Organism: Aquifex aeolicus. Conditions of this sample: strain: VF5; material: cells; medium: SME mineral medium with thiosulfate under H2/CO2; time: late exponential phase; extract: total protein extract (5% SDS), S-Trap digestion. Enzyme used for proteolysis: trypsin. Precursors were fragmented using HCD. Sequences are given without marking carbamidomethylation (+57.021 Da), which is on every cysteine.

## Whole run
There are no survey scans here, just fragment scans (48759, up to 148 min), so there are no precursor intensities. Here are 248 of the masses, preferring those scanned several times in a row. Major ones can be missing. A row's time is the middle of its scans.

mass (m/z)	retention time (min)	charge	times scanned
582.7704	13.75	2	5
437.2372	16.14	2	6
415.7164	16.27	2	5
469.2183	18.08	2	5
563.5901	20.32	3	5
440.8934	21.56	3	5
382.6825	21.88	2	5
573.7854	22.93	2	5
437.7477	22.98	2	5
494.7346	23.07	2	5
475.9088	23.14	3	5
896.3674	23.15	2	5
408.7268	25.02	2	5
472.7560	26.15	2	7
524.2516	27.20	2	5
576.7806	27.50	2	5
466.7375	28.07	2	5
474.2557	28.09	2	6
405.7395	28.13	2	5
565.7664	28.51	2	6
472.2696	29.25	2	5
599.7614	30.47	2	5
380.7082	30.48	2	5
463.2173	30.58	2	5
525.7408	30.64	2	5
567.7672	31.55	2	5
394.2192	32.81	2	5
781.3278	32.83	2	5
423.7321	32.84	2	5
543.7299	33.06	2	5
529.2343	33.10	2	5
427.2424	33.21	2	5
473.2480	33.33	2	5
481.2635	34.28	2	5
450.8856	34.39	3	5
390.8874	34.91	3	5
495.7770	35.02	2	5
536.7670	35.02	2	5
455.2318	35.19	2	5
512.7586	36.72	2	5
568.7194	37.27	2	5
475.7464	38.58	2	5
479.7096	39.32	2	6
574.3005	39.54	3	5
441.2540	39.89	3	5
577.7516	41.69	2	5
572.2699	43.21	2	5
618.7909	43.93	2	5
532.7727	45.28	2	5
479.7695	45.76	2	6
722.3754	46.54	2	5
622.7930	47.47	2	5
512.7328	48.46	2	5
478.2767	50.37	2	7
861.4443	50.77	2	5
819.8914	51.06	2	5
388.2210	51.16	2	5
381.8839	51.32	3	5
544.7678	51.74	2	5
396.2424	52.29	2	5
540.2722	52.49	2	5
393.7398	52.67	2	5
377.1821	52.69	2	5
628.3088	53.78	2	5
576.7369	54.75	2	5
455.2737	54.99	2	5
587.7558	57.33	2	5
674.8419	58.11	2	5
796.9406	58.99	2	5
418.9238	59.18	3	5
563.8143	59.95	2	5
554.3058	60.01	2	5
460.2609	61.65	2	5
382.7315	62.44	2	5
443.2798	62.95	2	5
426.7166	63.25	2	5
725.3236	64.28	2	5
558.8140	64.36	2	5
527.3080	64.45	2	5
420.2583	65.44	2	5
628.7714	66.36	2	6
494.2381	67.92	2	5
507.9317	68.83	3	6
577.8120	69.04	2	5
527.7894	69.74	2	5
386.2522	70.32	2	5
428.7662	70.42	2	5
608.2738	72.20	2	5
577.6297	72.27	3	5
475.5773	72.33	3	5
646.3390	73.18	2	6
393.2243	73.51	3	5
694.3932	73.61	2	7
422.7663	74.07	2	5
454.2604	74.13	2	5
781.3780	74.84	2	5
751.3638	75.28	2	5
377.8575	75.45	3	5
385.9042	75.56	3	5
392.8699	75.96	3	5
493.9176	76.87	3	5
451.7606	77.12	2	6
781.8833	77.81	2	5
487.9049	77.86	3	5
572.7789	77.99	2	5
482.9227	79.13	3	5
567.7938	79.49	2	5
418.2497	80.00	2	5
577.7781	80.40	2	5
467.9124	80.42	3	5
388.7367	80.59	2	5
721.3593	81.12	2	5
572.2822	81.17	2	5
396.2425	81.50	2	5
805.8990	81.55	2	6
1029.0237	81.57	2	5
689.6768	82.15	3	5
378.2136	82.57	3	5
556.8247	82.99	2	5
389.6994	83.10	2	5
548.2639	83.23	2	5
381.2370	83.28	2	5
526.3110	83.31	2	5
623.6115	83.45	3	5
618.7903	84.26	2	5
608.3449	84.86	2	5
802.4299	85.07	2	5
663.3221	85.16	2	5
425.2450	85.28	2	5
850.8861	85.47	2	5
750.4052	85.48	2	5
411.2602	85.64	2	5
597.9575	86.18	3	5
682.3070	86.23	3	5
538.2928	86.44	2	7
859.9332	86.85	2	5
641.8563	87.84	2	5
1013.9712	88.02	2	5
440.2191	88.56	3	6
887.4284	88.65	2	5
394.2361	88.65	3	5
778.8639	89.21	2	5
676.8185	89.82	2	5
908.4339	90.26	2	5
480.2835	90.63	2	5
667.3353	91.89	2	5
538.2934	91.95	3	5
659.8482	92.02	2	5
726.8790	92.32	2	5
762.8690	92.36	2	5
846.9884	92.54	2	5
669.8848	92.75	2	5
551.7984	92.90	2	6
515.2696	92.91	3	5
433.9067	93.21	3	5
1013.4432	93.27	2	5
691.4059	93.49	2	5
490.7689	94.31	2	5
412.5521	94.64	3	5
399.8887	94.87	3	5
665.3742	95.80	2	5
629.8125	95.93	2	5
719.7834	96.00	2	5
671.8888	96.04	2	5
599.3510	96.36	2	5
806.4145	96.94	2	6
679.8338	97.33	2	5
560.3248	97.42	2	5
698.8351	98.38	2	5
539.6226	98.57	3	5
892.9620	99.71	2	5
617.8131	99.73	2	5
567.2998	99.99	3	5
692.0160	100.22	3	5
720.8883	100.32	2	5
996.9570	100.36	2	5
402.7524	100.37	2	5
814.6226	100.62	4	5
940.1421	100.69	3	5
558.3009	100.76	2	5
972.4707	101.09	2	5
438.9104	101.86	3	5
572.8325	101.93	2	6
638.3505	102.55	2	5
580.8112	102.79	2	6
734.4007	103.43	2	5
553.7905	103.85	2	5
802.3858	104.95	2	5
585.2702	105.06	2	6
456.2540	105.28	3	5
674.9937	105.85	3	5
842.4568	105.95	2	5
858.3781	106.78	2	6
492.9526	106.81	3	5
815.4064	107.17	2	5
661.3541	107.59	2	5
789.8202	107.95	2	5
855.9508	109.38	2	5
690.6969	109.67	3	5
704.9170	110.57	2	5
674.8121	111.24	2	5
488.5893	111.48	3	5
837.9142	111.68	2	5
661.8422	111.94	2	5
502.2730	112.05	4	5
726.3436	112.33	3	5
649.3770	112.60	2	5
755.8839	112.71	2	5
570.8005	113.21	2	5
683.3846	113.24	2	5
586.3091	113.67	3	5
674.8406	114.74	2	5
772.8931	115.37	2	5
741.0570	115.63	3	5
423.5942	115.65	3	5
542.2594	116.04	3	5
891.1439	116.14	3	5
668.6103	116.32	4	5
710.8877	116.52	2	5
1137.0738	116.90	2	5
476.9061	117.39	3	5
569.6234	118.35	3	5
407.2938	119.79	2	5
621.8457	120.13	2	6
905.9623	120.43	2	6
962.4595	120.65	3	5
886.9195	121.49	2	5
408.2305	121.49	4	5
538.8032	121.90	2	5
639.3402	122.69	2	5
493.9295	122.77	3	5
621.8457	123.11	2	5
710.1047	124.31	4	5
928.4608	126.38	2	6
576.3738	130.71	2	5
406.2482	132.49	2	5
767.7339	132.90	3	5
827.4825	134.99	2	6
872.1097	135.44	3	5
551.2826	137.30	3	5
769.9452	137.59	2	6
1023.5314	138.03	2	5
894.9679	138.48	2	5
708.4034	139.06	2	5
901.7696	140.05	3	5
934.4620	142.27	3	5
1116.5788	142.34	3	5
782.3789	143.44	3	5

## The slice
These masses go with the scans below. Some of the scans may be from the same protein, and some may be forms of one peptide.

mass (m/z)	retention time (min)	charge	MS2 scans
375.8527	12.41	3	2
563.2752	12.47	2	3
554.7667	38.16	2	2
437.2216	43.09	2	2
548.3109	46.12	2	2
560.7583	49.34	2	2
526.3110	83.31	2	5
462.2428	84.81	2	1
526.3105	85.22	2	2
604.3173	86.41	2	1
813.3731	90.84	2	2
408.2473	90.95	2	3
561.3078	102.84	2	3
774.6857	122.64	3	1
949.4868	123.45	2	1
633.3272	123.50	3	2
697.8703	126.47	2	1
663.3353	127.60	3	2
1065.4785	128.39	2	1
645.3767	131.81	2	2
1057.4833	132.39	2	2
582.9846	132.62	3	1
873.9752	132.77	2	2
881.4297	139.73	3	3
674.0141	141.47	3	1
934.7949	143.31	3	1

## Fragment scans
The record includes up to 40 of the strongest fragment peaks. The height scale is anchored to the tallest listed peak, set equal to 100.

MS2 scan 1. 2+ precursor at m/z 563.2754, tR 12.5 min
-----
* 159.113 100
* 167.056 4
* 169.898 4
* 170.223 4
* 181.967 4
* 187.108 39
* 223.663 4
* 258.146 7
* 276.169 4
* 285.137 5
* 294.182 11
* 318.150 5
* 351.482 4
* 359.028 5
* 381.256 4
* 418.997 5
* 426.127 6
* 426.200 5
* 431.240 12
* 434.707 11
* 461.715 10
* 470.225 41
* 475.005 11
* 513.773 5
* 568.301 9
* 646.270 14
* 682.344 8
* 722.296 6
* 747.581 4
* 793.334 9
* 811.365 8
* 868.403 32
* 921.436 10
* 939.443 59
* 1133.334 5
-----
Putative IDs:
  SVAGENHHFK [99%]
Source protein: NADP-dependent oxidoreductase domain-containing protein (aq_323, O66660)
Explained peaks: {"294.182": "y2", "431.240": "y3", "568.301": "y4", "682.344": "y5", "868.403": "y7", "434.707": "y7(2+)", "939.443": "y8", "470.225": "y8(2+)", "187.108": "b2", "258.146": "b3", "276.169": "y2-18", "921.436": "y8-18", "461.715": "y8-17(2+)", "426.200": "b5-18", "159.113": "a2", "285.137": "internal HF"}

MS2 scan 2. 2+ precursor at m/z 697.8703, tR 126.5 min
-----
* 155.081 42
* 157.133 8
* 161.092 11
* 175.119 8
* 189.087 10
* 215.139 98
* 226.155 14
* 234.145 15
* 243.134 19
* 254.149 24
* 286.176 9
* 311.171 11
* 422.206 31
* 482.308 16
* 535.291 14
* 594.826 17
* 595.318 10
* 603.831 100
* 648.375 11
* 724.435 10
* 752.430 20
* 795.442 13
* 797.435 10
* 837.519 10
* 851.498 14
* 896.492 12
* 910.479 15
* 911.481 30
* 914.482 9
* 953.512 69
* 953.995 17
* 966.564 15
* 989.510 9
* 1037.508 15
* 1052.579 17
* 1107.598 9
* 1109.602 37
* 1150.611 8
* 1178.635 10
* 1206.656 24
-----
Putative IDs:
  STPGVGTFLIGMSK [99%]
Source protein: NADP-dependent oxidoreductase domain-containing protein (aq_323, O66660)
Explained peaks: {"234.145": "y2", "422.206": "y4", "535.291": "y5", "648.375": "y6", "795.442": "y7", "896.492": "y8", "953.512": "y9", "1052.579": "y10", "1109.602": "y11", "1206.656": "y12", "603.831": "y12(2+)", "189.087": "b2", "594.826": "y12-18(2+)", "595.318": "y12-17(2+)", "161.092": "a2", "155.081": "internal PG", "254.149": "internal PGV", "311.171": "internal PGVG"}

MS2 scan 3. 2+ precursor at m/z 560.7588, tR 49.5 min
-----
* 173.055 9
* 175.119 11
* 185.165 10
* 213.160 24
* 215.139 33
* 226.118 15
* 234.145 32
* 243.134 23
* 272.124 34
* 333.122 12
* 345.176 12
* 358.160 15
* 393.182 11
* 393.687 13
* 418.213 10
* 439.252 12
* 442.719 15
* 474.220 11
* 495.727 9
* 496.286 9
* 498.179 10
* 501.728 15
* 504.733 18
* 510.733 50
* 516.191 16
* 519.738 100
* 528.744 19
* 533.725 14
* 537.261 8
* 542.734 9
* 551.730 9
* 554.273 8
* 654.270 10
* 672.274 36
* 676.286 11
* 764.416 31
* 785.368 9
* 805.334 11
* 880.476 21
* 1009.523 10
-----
Putative IDs: none found

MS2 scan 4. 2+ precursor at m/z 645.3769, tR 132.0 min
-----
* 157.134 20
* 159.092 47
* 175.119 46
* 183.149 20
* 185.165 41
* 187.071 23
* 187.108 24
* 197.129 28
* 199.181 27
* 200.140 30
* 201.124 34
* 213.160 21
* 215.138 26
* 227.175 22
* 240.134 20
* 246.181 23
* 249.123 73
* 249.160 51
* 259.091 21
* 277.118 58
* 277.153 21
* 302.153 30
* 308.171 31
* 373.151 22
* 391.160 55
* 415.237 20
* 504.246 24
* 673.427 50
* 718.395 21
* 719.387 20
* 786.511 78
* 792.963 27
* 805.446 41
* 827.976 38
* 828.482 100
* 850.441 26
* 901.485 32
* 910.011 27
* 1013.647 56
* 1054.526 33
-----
Putative IDs:
  FENLINSILVK [99%]
Source protein: GDP-mannose:di-myo-inositol-1,3'-phosphate beta-1,2-mannosyltransferase (mds, O67214)
Explained peaks: {"246.181": "y2", "673.427": "y6", "786.511": "y7", "1013.647": "y9", "277.118": "b2", "391.160": "b3", "504.246": "b4", "373.151": "b3-18", "249.123": "a2"}

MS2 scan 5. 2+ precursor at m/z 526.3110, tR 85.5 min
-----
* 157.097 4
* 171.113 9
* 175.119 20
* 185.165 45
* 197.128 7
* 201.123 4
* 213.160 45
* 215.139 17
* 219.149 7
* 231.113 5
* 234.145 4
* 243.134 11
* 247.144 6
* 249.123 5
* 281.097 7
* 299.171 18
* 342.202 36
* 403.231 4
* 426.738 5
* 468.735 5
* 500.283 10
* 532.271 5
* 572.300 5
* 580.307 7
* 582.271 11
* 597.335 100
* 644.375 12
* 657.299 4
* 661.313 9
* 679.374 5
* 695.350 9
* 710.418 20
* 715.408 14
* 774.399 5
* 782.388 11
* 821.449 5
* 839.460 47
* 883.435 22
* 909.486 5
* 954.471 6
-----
Putative IDs:
  VLEIPPVER [99%]
Source protein: NADP-dependent oxidoreductase domain-containing protein (aq_323, O66660)
Explained peaks: {"175.119": "y1", "403.231": "y3", "500.283": "y4", "597.335": "y5", "299.171": "y5(2+)", "710.418": "y6", "839.460": "y7", "213.160": "b2", "342.202": "b3", "580.307": "y5-17", "821.449": "y7-18", "185.165": "a2", "197.128": "internal PV", "215.139": "internal LE-28", "243.134": "internal LE"}

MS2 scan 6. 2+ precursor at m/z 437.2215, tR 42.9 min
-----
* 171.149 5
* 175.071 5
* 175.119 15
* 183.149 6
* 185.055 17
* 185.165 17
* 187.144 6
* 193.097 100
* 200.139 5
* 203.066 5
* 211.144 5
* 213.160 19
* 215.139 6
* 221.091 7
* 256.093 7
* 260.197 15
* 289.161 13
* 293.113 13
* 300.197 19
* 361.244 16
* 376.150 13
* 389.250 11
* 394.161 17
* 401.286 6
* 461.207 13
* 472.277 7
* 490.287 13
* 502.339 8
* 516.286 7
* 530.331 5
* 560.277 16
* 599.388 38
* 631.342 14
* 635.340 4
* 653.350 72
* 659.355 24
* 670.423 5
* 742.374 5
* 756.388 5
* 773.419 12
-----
Putative IDs:
  GYYETIK [95%]
Source protein: NADP-dependent oxidoreductase domain-containing protein (aq_323, O66660)
Explained peaks: {"260.197": "y2", "361.244": "y3", "490.287": "y4", "653.350": "y5", "221.091": "b2", "472.277": "y4-18", "635.340": "y5-18", "193.097": "a2", "376.150": "internal YET-18", "394.161": "internal YET"}

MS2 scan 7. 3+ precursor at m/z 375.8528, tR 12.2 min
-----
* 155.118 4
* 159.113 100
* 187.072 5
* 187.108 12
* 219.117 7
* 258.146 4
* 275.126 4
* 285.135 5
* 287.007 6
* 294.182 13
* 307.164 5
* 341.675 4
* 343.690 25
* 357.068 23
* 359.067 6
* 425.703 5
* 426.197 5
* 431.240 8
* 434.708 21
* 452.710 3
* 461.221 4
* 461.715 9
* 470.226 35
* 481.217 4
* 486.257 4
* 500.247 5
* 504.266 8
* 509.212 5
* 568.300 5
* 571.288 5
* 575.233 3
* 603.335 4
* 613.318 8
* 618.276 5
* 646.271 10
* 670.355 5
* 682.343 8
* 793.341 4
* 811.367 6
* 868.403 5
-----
Same neutral mass as scan 1, in a different charge state and at about the same time. Shared peaks include scan 1's b3, y2, y3, y4, y5, y7, y7(2+) and y8(2+).
Putative IDs:
  SVAGENHHFK [99%]
Source protein: NADP-dependent oxidoreductase domain-containing protein (aq_323, O66660)
Explained peaks: {"294.182": "y2", "431.240": "y3", "568.300": "y4", "682.343": "y5", "341.675": "y5(2+)", "868.403": "y7", "434.708": "y7(2+)", "470.226": "y8(2+)", "187.108": "b2", "258.146": "b3", "425.703": "y7-18(2+)", "461.221": "y8-18(2+)", "461.715": "y8-17(2+)", "426.197": "b5-18", "481.217": "b9-18(2+)", "159.113": "a2", "187.072": "internal GE", "275.126": "internal HH", "285.135": "internal HF"}

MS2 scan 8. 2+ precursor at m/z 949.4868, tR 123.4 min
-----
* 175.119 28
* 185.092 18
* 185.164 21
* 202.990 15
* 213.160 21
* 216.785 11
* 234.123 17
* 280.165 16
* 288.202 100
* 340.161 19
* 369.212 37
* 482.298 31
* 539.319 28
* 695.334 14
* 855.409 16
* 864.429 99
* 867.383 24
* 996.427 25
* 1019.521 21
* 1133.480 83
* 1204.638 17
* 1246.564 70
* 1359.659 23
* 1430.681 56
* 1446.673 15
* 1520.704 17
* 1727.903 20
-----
Putative IDs:
  GIPSIAIIHEGDYEDIR [99%]
Source protein: GDP-mannose:di-myo-inositol-1,3'-phosphate beta-1,2-mannosyltransferase (mds, O67214)
Explained peaks: {"175.119": "y1", "288.202": "y2", "695.334": "y5", "867.383": "y7", "996.427": "y8", "1133.480": "y9", "1246.564": "y10", "1359.659": "y11", "1430.681": "y12", "864.429": "y15(2+)", "539.319": "b6", "185.092": "internal PS", "369.212": "internal PSIA", "482.298": "internal PSIAI"}

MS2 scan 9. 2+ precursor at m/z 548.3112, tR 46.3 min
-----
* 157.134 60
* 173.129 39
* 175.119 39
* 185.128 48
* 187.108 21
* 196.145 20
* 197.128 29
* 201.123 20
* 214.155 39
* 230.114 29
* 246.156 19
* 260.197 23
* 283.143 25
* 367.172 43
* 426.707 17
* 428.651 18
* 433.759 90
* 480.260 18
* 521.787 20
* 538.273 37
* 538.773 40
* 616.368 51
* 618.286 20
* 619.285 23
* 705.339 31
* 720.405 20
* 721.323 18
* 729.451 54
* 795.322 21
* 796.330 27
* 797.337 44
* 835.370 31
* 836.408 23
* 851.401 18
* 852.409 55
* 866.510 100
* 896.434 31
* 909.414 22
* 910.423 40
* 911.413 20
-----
Putative IDs:
  TQHLLENIK [99%]
Source protein: NADP-dependent oxidoreductase domain-containing protein (aq_323, O66660)
Explained peaks: {"260.197": "y2", "616.368": "y5", "729.451": "y6", "866.510": "y7", "433.759": "y7(2+)", "230.114": "b2", "367.172": "b3", "480.260": "b4"}

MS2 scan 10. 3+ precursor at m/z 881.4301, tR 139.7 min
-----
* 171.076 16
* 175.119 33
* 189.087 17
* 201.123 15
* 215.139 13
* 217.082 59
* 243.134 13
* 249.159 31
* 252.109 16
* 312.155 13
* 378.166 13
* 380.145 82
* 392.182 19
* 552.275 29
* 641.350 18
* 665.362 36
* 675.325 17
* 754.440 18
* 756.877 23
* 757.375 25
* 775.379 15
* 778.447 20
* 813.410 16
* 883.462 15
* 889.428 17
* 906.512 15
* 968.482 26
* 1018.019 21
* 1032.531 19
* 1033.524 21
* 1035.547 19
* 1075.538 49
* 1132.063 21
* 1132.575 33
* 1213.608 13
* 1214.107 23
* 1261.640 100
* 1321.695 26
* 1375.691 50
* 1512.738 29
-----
Putative IDs:
  TDYIDVYFLHNPEEQLLYVDR [99%]
Source protein: NADP-dependent oxidoreductase domain-containing protein (aq_323, O66660)
Explained peaks: {"175.119": "y1", "552.275": "y4", "665.362": "y5", "778.447": "y6", "906.512": "y7", "1035.547": "y8", "1261.640": "y10", "1375.691": "y11", "1512.738": "y12", "756.877": "y12(2+)", "813.410": "y13(2+)", "968.482": "y15(2+)", "1018.019": "y16(2+)", "1075.538": "y17(2+)", "1132.063": "y18(2+)", "1213.608": "y19(2+)", "217.082": "b2", "380.145": "b3", "189.087": "a2", "252.109": "internal HN", "378.166": "internal DVY", "392.182": "internal DYI", "757.375": "y12(2+) 13C", "1132.575": "y18(2+) 13C", "1214.107": "y19(2+) 13C"}

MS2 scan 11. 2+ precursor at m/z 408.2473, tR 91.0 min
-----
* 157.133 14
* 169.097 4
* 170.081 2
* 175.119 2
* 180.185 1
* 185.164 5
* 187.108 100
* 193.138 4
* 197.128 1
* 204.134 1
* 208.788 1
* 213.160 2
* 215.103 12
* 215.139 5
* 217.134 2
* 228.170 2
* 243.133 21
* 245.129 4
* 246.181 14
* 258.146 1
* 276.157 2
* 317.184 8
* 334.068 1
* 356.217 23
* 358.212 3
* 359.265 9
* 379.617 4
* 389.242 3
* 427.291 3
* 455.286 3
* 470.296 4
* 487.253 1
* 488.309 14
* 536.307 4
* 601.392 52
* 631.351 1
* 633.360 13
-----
Putative IDs:
  DVLELVK [98%]
Source protein: GDP-mannose:di-myo-inositol-1,3'-phosphate beta-1,2-mannosyltransferase (mds, O67214)
Explained peaks: {"246.181": "y2", "359.265": "y3", "488.309": "y4", "601.392": "y5", "215.103": "b2", "228.170": "y2-18", "470.296": "y4-18", "187.108": "a2", "185.164": "internal VL-28", "213.160": "internal VL", "215.139": "internal LE-28", "243.133": "internal LE", "356.217": "internal LEL", "455.286": "internal VLEL"}

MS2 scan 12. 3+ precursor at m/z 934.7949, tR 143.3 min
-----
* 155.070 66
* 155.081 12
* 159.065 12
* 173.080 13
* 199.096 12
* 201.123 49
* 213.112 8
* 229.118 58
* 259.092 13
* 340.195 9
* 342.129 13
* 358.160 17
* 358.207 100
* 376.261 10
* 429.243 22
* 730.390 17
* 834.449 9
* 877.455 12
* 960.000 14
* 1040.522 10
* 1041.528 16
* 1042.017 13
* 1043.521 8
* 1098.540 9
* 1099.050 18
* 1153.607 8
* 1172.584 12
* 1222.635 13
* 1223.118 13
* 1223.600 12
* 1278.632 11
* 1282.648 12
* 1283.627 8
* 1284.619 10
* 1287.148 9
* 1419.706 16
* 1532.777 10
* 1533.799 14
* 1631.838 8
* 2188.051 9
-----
Putative IDs: unassigned
Several fragments fit a peptide of similar m/z: VEETFNYMGVVLHELYFGMLAPGGK/3 at m/z 934.46, with b2 229.118, b3 358.160, y4 358.207, y5 429.243, y8 730.390, y9 877.455, y10 1040.522, y11 1153.607, y12 1282.648, y13 1419.706

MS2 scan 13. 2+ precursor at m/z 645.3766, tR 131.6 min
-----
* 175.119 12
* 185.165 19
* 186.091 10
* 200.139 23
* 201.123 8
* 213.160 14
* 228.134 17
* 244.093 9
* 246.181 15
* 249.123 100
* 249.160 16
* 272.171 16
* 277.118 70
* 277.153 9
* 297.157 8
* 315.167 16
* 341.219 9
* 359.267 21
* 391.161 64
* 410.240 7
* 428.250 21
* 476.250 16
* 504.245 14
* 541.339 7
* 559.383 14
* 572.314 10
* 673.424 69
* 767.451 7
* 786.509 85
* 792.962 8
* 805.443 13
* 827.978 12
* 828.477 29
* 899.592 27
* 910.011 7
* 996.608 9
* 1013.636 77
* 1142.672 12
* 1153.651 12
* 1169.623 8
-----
Same precursor as scan 4 and at about the same time. The peaks in common include scan 4's b2, b3, b4, y2, y6, y7 and y9.
Putative IDs:
  FENLINSILVK [99%]
Source protein: GDP-mannose:di-myo-inositol-1,3'-phosphate beta-1,2-mannosyltransferase (mds, O67214)
Explained peaks: {"246.181": "y2", "359.267": "y3", "559.383": "y5", "673.424": "y6", "786.509": "y7", "899.592": "y8", "1013.636": "y9", "1142.672": "y10", "277.118": "b2", "391.161": "b3", "504.245": "b4", "996.608": "y9-17", "249.123": "a2", "476.250": "a4", "185.165": "internal LV-28", "200.139": "internal NL-28", "201.123": "internal SI", "213.160": "internal LV", "228.134": "internal NL", "244.093": "internal EN", "297.157": "internal INS-18", "315.167": "internal INS", "341.219": "internal NLI", "428.250": "internal LINS"}

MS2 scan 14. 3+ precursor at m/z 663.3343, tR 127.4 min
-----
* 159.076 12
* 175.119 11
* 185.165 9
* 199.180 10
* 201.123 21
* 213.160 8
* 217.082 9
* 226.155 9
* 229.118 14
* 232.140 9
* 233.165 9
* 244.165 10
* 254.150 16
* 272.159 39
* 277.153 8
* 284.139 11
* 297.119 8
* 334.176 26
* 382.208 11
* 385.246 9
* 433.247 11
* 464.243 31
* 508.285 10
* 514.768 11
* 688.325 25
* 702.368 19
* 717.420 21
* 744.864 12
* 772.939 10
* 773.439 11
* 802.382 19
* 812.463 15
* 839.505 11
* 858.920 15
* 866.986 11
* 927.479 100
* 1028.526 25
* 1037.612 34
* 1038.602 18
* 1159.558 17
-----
Putative IDs:
  TGIIDLSEMTPQGHYLGR [99%]
Source protein: NADP-dependent oxidoreductase domain-containing protein (aq_323, O66660)
Explained peaks: {"175.119": "y1", "232.140": "y2", "508.285": "y4", "702.368": "y6", "927.479": "y8", "464.243": "y8(2+)", "1028.526": "y9", "514.768": "y9(2+)", "1159.558": "y10", "688.325": "y12(2+)", "744.864": "y13(2+)", "802.382": "y14(2+)", "858.920": "y15(2+)", "159.076": "b2", "272.159": "b3", "385.246": "b4", "254.150": "b3-18", "244.165": "a3", "201.123": "internal LS", "217.082": "internal SE", "229.118": "internal ID", "277.153": "internal YL", "334.176": "internal YLG"}

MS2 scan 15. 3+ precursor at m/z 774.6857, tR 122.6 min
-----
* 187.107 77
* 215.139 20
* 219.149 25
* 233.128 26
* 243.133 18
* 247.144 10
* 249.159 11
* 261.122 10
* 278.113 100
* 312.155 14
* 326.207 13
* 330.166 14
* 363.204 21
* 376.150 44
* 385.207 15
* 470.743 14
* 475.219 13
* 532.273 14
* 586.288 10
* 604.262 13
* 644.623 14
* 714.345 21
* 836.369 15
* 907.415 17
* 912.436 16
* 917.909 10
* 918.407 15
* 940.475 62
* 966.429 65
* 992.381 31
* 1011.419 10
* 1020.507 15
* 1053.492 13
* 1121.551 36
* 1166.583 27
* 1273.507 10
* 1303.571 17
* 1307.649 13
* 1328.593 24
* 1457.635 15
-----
Putative IDs:
  GGYIPYDVESGEDPKEYFEK [90%]
Source protein: NADP-dependent oxidoreductase domain-containing protein (aq_323, O66660)
Explained peaks: {"586.288": "y4", "940.475": "y7", "470.743": "y7(2+)", "1328.593": "y11", "1457.635": "y12", "836.369": "y14(2+)", "917.909": "y15(2+)", "966.429": "y16(2+)", "278.113": "b3", "376.150": "internal PYD", "475.219": "internal PYDV", "604.262": "internal PYDVE", "918.407": "y15(2+) 13C"}
Further peaks fit a co-eluting peptide: LESVTLDM(ox)LGQAEK/2 at m/z 775.39, with b2 243.133, b3 330.166, y5 532.273, y8 907.415, y9 1020.507, y10 1121.551, y12 1307.649

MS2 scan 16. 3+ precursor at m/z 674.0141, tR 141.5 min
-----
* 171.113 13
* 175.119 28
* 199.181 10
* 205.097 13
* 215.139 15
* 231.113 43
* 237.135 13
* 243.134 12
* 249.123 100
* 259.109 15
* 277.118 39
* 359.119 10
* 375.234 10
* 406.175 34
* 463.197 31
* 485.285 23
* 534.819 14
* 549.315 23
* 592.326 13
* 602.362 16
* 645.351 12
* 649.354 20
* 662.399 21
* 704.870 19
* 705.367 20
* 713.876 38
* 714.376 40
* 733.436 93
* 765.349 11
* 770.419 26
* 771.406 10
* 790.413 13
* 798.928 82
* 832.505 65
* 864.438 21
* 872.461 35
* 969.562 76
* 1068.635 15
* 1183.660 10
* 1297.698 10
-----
Putative IDs:
  EFFGLENDVHVAIQFVR [99%]
Source protein: NADP-dependent oxidoreductase domain-containing protein (aq_323, O66660)
Explained peaks: {"175.119": "y1", "549.315": "y4", "662.399": "y5", "733.436": "y6", "832.505": "y7", "969.562": "y8", "485.285": "y8(2+)", "1068.635": "y9", "534.819": "y9(2+)", "1183.660": "y10", "1297.698": "y11", "649.354": "y11(2+)", "713.876": "y12(2+)", "770.419": "y13(2+)", "798.928": "y14(2+)", "872.461": "y15(2+)", "277.118": "b2", "704.870": "y12-18(2+)", "705.367": "y12-17(2+)", "790.413": "y14-17(2+)", "259.109": "b2-18", "406.175": "b3-18", "463.197": "b4-18", "249.123": "a2", "171.113": "internal GL", "205.097": "internal FG", "215.139": "internal LE-28", "237.135": "internal VH", "243.134": "internal LE", "359.119": "internal END", "714.376": "y12(2+) 13C"}

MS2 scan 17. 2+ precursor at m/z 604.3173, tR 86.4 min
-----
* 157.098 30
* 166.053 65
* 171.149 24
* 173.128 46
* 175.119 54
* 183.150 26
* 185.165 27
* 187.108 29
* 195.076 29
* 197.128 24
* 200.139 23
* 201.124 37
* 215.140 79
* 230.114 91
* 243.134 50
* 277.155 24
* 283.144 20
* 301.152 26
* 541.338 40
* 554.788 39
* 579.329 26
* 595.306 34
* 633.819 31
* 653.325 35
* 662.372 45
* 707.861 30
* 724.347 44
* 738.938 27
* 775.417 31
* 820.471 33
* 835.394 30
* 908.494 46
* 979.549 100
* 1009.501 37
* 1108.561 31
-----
Putative IDs: unidentified

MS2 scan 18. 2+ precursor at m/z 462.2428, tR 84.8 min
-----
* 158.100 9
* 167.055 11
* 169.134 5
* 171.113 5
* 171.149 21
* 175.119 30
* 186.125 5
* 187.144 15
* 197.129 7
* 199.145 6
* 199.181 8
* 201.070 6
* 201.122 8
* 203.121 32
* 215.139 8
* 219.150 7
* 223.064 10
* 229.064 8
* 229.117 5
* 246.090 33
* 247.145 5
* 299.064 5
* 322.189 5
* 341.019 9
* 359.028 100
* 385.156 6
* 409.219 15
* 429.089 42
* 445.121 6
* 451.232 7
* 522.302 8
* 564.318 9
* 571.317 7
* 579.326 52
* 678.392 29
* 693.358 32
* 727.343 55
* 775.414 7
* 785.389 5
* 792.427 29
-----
Putative IDs:
  MNVGIFSR [99%]
Source protein: GDP-mannose:di-myo-inositol-1,3'-phosphate beta-1,2-mannosyltransferase (mds, O67214)
Explained peaks: {"175.119": "y1", "409.219": "y3", "522.302": "y4", "579.326": "y5", "678.392": "y6", "792.427": "y7", "246.090": "b2", "775.414": "y7-17", "229.064": "b2-17", "385.156": "b4-17"}

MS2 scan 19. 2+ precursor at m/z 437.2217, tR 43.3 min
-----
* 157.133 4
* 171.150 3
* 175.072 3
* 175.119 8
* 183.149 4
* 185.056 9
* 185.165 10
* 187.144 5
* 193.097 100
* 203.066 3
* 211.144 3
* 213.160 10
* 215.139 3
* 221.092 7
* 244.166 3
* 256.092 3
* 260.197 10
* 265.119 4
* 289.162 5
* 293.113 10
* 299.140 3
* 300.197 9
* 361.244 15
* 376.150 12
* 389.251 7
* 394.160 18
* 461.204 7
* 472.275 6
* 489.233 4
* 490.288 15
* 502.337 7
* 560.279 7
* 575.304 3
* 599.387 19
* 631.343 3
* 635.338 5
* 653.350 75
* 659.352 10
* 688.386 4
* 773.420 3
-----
The same precursor as scan 6 and at about the same time. Recurring here: that scan's b2, y2, y3, y4 and y5.
Putative IDs:
  GYYETIK [99%]
Source protein: NADP-dependent oxidoreductase domain-containing protein (aq_323, O66660)
Explained peaks: {"260.197": "y2", "361.244": "y3", "490.288": "y4", "653.350": "y5", "221.092": "b2", "472.275": "y4-18", "635.338": "y5-18", "193.097": "a2", "187.144": "internal TI-28", "215.139": "internal TI", "265.119": "internal YE-28", "293.113": "internal YE", "376.150": "internal YET-18", "394.160": "internal YET"}

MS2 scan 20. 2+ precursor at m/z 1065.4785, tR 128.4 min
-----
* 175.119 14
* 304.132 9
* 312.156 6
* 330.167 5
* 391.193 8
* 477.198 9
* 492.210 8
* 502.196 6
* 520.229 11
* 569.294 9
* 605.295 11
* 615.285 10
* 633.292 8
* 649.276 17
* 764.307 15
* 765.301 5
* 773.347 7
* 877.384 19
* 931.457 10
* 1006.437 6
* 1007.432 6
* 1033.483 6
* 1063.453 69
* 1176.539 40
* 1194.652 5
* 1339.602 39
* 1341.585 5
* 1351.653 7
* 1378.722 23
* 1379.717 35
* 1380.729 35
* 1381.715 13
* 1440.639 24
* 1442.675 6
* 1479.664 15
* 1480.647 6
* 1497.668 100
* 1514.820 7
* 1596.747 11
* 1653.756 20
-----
Putative IDs:
  LSEM(ox)GVGTYLGELDEETDR [99%]
Source protein: NADP-dependent oxidoreductase domain-containing protein (aq_323, O66660)
Explained peaks: {"175.119": "y1", "391.193": "y3", "520.229": "y4", "649.276": "y5", "764.307": "y6", "877.384": "y7", "1006.437": "y8", "1063.453": "y9", "1176.539": "y10", "1339.602": "y11", "1440.639": "y12", "1497.668": "y13", "1596.747": "y14", "1653.756": "y15", "330.167": "b3", "477.198": "b4", "633.292": "b6", "1479.664": "y13-18", "1480.647": "y13-17", "312.156": "b3-18", "569.294": "b6-64", "615.285": "b6-18", "773.347": "b8-18", "605.295": "a6", "1033.483": "parent-64(2+)", "304.132": "internal M(ox)GV", "1007.432": "y8 13C"}

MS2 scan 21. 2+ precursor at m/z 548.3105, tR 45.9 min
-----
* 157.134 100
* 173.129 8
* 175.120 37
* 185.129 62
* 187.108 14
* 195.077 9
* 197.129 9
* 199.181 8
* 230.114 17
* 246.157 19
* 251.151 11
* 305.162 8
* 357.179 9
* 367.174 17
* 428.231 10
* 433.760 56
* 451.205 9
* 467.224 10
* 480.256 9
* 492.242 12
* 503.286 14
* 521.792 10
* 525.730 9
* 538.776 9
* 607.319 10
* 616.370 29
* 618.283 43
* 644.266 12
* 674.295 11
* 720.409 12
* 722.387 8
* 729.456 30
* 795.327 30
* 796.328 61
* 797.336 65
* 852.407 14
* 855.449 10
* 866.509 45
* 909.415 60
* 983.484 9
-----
The same precursor as scan 9 and at about the same time. Recurring here: scan 9's b2, b3, b4, y5, y6, y7 and y7(2+).
Putative IDs:
  TQHLLENIK [99%]
Source protein: NADP-dependent oxidoreductase domain-containing protein (aq_323, O66660)
Explained peaks: {"503.286": "y4", "616.370": "y5", "729.456": "y6", "866.509": "y7", "433.760": "y7(2+)", "230.114": "b2", "367.174": "b3", "480.256": "b4", "722.387": "b6", "357.179": "internal LEN"}

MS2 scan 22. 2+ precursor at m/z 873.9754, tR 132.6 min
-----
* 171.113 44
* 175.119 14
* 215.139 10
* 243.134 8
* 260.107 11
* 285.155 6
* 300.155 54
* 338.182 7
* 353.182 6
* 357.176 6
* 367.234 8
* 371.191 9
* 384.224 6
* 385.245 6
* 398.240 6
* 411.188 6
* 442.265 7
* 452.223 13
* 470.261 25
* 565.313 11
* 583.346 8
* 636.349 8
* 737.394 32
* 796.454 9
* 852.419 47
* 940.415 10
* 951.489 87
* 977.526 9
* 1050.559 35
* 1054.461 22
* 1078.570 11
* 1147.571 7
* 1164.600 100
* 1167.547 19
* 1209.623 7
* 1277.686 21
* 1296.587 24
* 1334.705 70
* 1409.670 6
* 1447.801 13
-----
Putative IDs:
  AVELGINVVDTAINYR [99%]
Source protein: NADP-dependent oxidoreductase domain-containing protein (aq_323, O66660)
Explained peaks: {"175.119": "y1", "338.182": "y2", "452.223": "y3", "565.313": "y4", "636.349": "y5", "737.394": "y6", "852.419": "y7", "951.489": "y8", "1050.559": "y9", "1164.600": "y10", "1277.686": "y11", "1334.705": "y12", "1447.801": "y13", "171.113": "b2", "300.155": "b3", "470.261": "b5", "583.346": "b6", "796.454": "b8", "1147.571": "y10-17", "442.265": "a5", "215.139": "internal EL-28", "243.134": "internal EL", "285.155": "internal GIN", "384.224": "internal GINV", "398.240": "internal LGIN"}

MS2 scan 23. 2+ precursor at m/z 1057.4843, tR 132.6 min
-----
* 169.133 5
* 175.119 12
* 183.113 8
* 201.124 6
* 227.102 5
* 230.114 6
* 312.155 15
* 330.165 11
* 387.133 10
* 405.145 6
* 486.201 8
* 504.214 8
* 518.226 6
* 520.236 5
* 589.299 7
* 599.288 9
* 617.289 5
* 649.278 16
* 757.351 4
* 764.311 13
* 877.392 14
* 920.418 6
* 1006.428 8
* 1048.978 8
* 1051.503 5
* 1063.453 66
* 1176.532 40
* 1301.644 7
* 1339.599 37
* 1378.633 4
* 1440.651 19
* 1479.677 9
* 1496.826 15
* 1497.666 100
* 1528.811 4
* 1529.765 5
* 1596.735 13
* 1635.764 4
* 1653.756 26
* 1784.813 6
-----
Against scan 20, this peptide measures about 15.99 Da lighter. Shared peaks include that scan's y8, y9, y10, y11, y12, y13, y14 and y15. Moved by the same mass: that scan's b6 to 617.289.
Putative IDs:
  LSEMGVGTYLGELDEETDR [99%]
Source protein: NADP-dependent oxidoreductase domain-containing protein (aq_323, O66660)
Explained peaks: {"175.119": "y1", "520.236": "y4", "649.278": "y5", "764.311": "y6", "877.392": "y7", "1006.428": "y8", "1063.453": "y9", "1176.532": "y10", "1339.599": "y11", "1440.651": "y12", "1497.666": "y13", "1596.735": "y14", "1653.756": "y15", "1784.813": "y16", "201.124": "b2", "330.165": "b3", "518.226": "b5", "617.289": "b6", "1051.503": "b10", "1479.677": "y13-18", "1635.764": "y15-18", "183.113": "b2-18", "312.155": "b3-18", "599.288": "b6-18", "757.351": "b8-18", "920.418": "b9-18", "589.299": "a6", "1048.978": "parent-17(2+)", "405.145": "internal SEMG"}

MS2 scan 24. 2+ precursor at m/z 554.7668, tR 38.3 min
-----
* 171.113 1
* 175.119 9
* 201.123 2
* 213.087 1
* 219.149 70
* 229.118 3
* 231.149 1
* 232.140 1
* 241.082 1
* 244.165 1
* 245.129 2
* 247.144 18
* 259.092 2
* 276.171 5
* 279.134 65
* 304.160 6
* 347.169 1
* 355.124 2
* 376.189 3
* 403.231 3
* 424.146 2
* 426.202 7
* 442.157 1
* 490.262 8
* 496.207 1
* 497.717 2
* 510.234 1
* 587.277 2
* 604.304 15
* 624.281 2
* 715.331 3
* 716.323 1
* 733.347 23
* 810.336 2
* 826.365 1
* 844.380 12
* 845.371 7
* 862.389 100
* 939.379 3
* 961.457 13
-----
Putative IDs:
  FVEENSVER [99%]
Source protein: GDP-mannose:di-myo-inositol-1,3'-phosphate beta-1,2-mannosyltransferase (mds, O67214)
Explained peaks: {"175.119": "y1", "304.160": "y2", "403.231": "y3", "490.262": "y4", "604.304": "y5", "733.347": "y6", "862.389": "y7", "961.457": "y8", "247.144": "b2", "376.189": "b3", "587.277": "y5-17", "715.331": "y6-18", "716.323": "y6-17", "844.380": "y7-18", "219.149": "a2", "201.123": "internal VE-28", "229.118": "internal VE", "241.082": "internal EE-18", "259.092": "internal EE"}

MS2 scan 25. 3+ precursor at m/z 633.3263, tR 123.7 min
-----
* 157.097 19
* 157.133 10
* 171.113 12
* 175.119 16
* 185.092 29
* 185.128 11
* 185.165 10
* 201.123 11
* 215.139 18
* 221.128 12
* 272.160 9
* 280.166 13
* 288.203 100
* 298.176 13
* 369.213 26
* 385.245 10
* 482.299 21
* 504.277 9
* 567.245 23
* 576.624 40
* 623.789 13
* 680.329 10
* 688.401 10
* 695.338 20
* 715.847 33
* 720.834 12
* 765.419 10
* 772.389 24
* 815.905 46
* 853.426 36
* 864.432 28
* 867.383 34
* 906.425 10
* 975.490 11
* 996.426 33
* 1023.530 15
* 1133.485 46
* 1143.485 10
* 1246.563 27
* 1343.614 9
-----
The same neutral mass as scan 8, at another charge and at about the same time. The peaks in common include that scan's y1, y2, y5, y7, y8, y9, y10 and y15(2+).
Putative IDs:
  GIPSIAIIHEGDYEDIR [99%]
Source protein: GDP-mannose:di-myo-inositol-1,3'-phosphate beta-1,2-mannosyltransferase (mds, O67214)
Explained peaks: {"175.119": "y1", "288.203": "y2", "695.338": "y5", "867.383": "y7", "996.426": "y8", "1133.485": "y9", "567.245": "y9(2+)", "1246.563": "y10", "623.789": "y10(2+)", "680.329": "y11(2+)", "715.847": "y12(2+)", "772.389": "y13(2+)", "815.905": "y14(2+)", "864.432": "y15(2+)", "576.624": "y15(3+)", "171.113": "b2", "853.426": "b16-18(2+)", "157.097": "internal PS-28", "157.133": "internal IA-28", "185.092": "internal PS", "185.128": "internal IA", "201.123": "internal SI", "272.160": "internal SIA", "280.166": "internal IPS-18", "298.176": "internal IPS", "369.213": "internal PSIA", "385.245": "internal SIAI", "482.299": "internal PSIAI"}

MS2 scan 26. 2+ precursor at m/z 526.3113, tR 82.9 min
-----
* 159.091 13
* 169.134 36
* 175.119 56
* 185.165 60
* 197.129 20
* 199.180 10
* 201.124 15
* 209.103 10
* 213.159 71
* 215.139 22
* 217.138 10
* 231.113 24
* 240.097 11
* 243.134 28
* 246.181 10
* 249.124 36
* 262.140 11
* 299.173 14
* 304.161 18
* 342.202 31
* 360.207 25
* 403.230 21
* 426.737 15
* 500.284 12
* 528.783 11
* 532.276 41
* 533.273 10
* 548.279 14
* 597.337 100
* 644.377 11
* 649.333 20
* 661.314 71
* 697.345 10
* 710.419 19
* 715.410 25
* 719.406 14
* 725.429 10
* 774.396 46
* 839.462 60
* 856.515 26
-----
The same precursor as scan 5, but 3 min earlier. The peaks in common include scan 5's b3, y1, y3, y4, y5, y5(2+), y6 and y7.
Putative IDs:
  VLEIPPVER [99%]
Source protein: NADP-dependent oxidoreductase domain-containing protein (aq_323, O66660)
Explained peaks: {"175.119": "y1", "304.161": "y2", "403.230": "y3", "500.284": "y4", "597.337": "y5", "299.173": "y5(2+)", "710.419": "y6", "839.462": "y7", "213.159": "b2", "342.202": "b3", "185.165": "a2", "169.134": "internal PV-28", "197.129": "internal PV", "215.139": "internal LE-28", "243.134": "internal LE"}

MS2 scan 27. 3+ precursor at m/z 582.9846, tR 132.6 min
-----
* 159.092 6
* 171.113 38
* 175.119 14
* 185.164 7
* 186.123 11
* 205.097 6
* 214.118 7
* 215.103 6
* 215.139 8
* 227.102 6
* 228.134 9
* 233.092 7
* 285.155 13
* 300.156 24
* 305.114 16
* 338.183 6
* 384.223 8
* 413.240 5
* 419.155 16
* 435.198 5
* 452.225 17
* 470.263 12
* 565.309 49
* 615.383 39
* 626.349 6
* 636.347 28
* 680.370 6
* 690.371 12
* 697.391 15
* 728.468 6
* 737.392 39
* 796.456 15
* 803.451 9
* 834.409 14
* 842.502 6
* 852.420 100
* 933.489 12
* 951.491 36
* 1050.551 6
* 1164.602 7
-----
Same neutral mass as scan 22, in a different charge state and at about the same time. Recurring here: that scan's y3, y4, y5, y6, y7, y8, y9 and y10.
Putative IDs:
  AVELGINVVDTAINYR [99%]
Source protein: NADP-dependent oxidoreductase domain-containing protein (aq_323, O66660)
Explained peaks: {"175.119": "y1", "338.183": "y2", "452.225": "y3", "565.309": "y4", "636.347": "y5", "737.392": "y6", "852.420": "y7", "951.491": "y8", "1050.551": "y9", "1164.602": "y10", "171.113": "b2", "300.156": "b3", "413.240": "b4", "470.263": "b5", "697.391": "b7", "796.456": "b8", "435.198": "y3-17", "834.409": "y7-18", "186.123": "internal NV-28", "214.118": "internal NV", "215.103": "internal VD", "228.134": "internal IN", "285.155": "internal GIN", "384.223": "internal GINV"}

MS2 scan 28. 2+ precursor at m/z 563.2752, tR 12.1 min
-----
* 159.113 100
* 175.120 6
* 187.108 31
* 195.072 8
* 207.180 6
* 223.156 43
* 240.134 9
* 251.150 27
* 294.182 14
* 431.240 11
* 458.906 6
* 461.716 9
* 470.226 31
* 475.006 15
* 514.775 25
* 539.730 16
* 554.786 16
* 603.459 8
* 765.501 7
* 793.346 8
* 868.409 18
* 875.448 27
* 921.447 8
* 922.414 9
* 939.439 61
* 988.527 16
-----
Same precursor as scan 1 and at about the same time. Recurring here: scan 1's b2, y2, y3, y7, y8 and y8(2+).
Putative IDs:
  SVAGENHHFK [90%]
Source protein: NADP-dependent oxidoreductase domain-containing protein (aq_323, O66660)
Explained peaks: {"294.182": "y2", "431.240": "y3", "868.409": "y7", "939.439": "y8", "470.226": "y8(2+)", "187.108": "b2", "921.447": "y8-18", "922.414": "y8-17", "461.716": "y8-17(2+)", "240.134": "b3-18", "159.113": "a2"}

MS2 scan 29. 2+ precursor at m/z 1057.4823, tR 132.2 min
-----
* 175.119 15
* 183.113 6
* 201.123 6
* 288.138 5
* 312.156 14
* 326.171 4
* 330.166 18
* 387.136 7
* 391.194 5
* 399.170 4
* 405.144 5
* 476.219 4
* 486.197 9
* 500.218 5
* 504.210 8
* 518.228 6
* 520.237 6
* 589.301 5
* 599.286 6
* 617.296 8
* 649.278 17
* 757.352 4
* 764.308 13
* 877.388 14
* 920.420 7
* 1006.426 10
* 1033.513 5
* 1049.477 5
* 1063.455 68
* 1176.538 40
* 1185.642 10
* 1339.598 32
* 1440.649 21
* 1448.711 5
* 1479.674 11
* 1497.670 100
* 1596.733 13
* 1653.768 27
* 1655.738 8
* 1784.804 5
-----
Same precursor as scan 23 and at about the same time. The peaks in common include that scan's y9, y10, y11, y12, y13, y14, y15 and y16.
Putative IDs:
  LSEMGVGTYLGELDEETDR [99%]
Source protein: NADP-dependent oxidoreductase domain-containing protein (aq_323, O66660)
Explained peaks: {"175.119": "y1", "391.194": "y3", "520.237": "y4", "649.278": "y5", "764.308": "y6", "877.388": "y7", "1006.426": "y8", "1063.455": "y9", "1176.538": "y10", "1339.598": "y11", "1440.649": "y12", "1497.670": "y13", "1596.733": "y14", "1653.768": "y15", "1784.804": "y16", "201.123": "b2", "330.166": "b3", "518.228": "b5", "617.296": "b6", "183.113": "b2-18", "312.156": "b3-18", "500.218": "b5-18", "599.286": "b6-18", "757.352": "b8-18", "920.420": "b9-18", "589.301": "a6", "288.138": "internal MGV", "405.144": "internal SEMG"}

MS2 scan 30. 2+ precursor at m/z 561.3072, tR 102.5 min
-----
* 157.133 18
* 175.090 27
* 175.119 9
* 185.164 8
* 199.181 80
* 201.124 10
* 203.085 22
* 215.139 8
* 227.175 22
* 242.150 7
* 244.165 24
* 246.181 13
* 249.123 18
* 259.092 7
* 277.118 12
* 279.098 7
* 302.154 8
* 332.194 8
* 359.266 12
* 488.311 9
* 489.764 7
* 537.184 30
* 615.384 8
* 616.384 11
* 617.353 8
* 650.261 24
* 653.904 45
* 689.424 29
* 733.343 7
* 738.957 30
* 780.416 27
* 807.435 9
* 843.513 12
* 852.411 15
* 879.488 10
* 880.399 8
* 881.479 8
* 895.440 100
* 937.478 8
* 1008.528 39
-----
Putative IDs:
  ILDYEEIVK [99%]
Source protein: GDP-mannose:di-myo-inositol-1,3'-phosphate beta-1,2-mannosyltransferase (mds, O67214)
Explained peaks: {"246.181": "y2", "359.266": "y3", "488.311": "y4", "617.353": "y5", "780.416": "y6", "895.440": "y7", "1008.528": "y8", "227.175": "b2", "199.181": "a2", "259.092": "internal EE", "279.098": "internal DY", "537.184": "internal DYEE"}

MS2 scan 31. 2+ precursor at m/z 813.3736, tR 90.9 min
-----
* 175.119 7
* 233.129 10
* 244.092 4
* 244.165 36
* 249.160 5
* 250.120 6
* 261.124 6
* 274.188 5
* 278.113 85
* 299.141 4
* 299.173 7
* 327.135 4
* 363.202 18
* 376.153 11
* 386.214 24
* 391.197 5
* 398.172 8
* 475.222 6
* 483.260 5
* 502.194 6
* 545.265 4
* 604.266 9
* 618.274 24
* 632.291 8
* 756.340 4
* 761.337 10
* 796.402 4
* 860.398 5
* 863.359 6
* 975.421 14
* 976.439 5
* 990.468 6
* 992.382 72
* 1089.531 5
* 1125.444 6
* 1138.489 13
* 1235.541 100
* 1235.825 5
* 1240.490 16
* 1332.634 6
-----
Against scan 15, the neutral mass is about 696.30 Da lighter. The peaks in common include that scan's b3. Shifted by that mass, divided by the ion's charge: that scan's y7 to 244.165 (y2 here), y11 to 632.291 (y6 here), y12 to 761.337 (y7 here), y16(2+) to 618.274 (y11(2+) here).
Putative IDs:
  GGYIPYDVESGEDPK [99%]
Source protein: NADP-dependent oxidoreductase domain-containing protein (aq_323, O66660)
Explained peaks: {"244.165": "y2", "545.265": "y5", "632.291": "y6", "761.337": "y7", "860.398": "y8", "975.421": "y9", "1235.541": "y11", "618.274": "y11(2+)", "756.340": "y13(2+)", "278.113": "b3", "391.197": "b4", "1138.489": "b11", "976.439": "b9-18", "250.120": "a3", "363.202": "a4", "233.129": "internal PY-28", "261.124": "internal PY", "376.153": "internal PYD", "475.222": "internal PYDV"}

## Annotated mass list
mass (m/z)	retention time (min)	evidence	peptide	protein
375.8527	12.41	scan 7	SVAGENHHFK	NADP-dependent oxidoreductase domain-containing protein (O66660)
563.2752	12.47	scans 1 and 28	SVAGENHHFK	NADP-dependent oxidoreductase domain-containing protein (O66660)
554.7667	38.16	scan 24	FVEENSVER	mds
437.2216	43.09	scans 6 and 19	GYYETIK	NADP-dependent oxidoreductase domain-containing protein (O66660)
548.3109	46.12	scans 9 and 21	TQHLLENIK	NADP-dependent oxidoreductase domain-containing protein (O66660)
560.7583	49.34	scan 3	unknown	-
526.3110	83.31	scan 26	VLEIPPVER	NADP-dependent oxidoreductase domain-containing protein (O66660)
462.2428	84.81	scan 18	MNVGIFSR	mds
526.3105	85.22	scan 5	VLEIPPVER	NADP-dependent oxidoreductase domain-containing protein (O66660)
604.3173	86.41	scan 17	unknown	-
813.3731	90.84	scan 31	GGYIPYDVESGEDPK	NADP-dependent oxidoreductase domain-containing protein (O66660)
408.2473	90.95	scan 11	DVLELVK	mds
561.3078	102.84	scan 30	ILDYEEIVK	mds
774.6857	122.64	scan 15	GGYIPYDVESGEDPKEYFEK	NADP-dependent oxidoreductase domain-containing protein (O66660)
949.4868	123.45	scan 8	GIPSIAIIHEGDYEDIR	mds
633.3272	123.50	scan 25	GIPSIAIIHEGDYEDIR	mds
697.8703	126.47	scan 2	STPGVGTFLIGMSK	NADP-dependent oxidoreductase domain-containing protein (O66660)
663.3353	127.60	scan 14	TGIIDLSEMTPQGHYLGR	NADP-dependent oxidoreductase domain-containing protein (O66660)
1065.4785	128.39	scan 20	LSEM(ox)GVGTYLGELDEETDR	NADP-dependent oxidoreductase domain-containing protein (O66660)
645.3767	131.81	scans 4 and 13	FENLINSILVK	mds
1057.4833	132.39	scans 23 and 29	LSEMGVGTYLGELDEETDR	NADP-dependent oxidoreductase domain-containing protein (O66660)
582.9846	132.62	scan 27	AVELGINVVDTAINYR	NADP-dependent oxidoreductase domain-containing protein (O66660)
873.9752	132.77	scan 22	AVELGINVVDTAINYR	NADP-dependent oxidoreductase domain-containing protein (O66660)
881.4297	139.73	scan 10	TDYIDVYFLHNPEEQLLYVDR	NADP-dependent oxidoreductase domain-containing protein (O66660)
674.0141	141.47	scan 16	EFFGLENDVHVAIQFVR	NADP-dependent oxidoreductase domain-containing protein (O66660)
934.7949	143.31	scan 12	unknown	-

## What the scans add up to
- Scans 1, 2, 5, 6, 7, 9, 10, 14, 15, 16, 19, 20, 21, 22, 23, 26, 27, 28, 29 and 31: 12 peptides of NADP-dependent oxidoreductase domain-containing protein (aq_323, O66660). These scans cover residues 11-36, 38-53, 79-98, 103-120, 136-156, 211-220 and 280-328 of its 336 residues.
- Scans 4, 8, 11, 13, 18, 24, 25 and 30: 6 peptides of GDP-mannose:di-myo-inositol-1,3'-phosphate beta-1,2-mannosyltransferase (mds, O67214). These scans cover residues 1-8, 112-128, 236-244, 302-308, 330-338 and 343-353 of its 356 residues.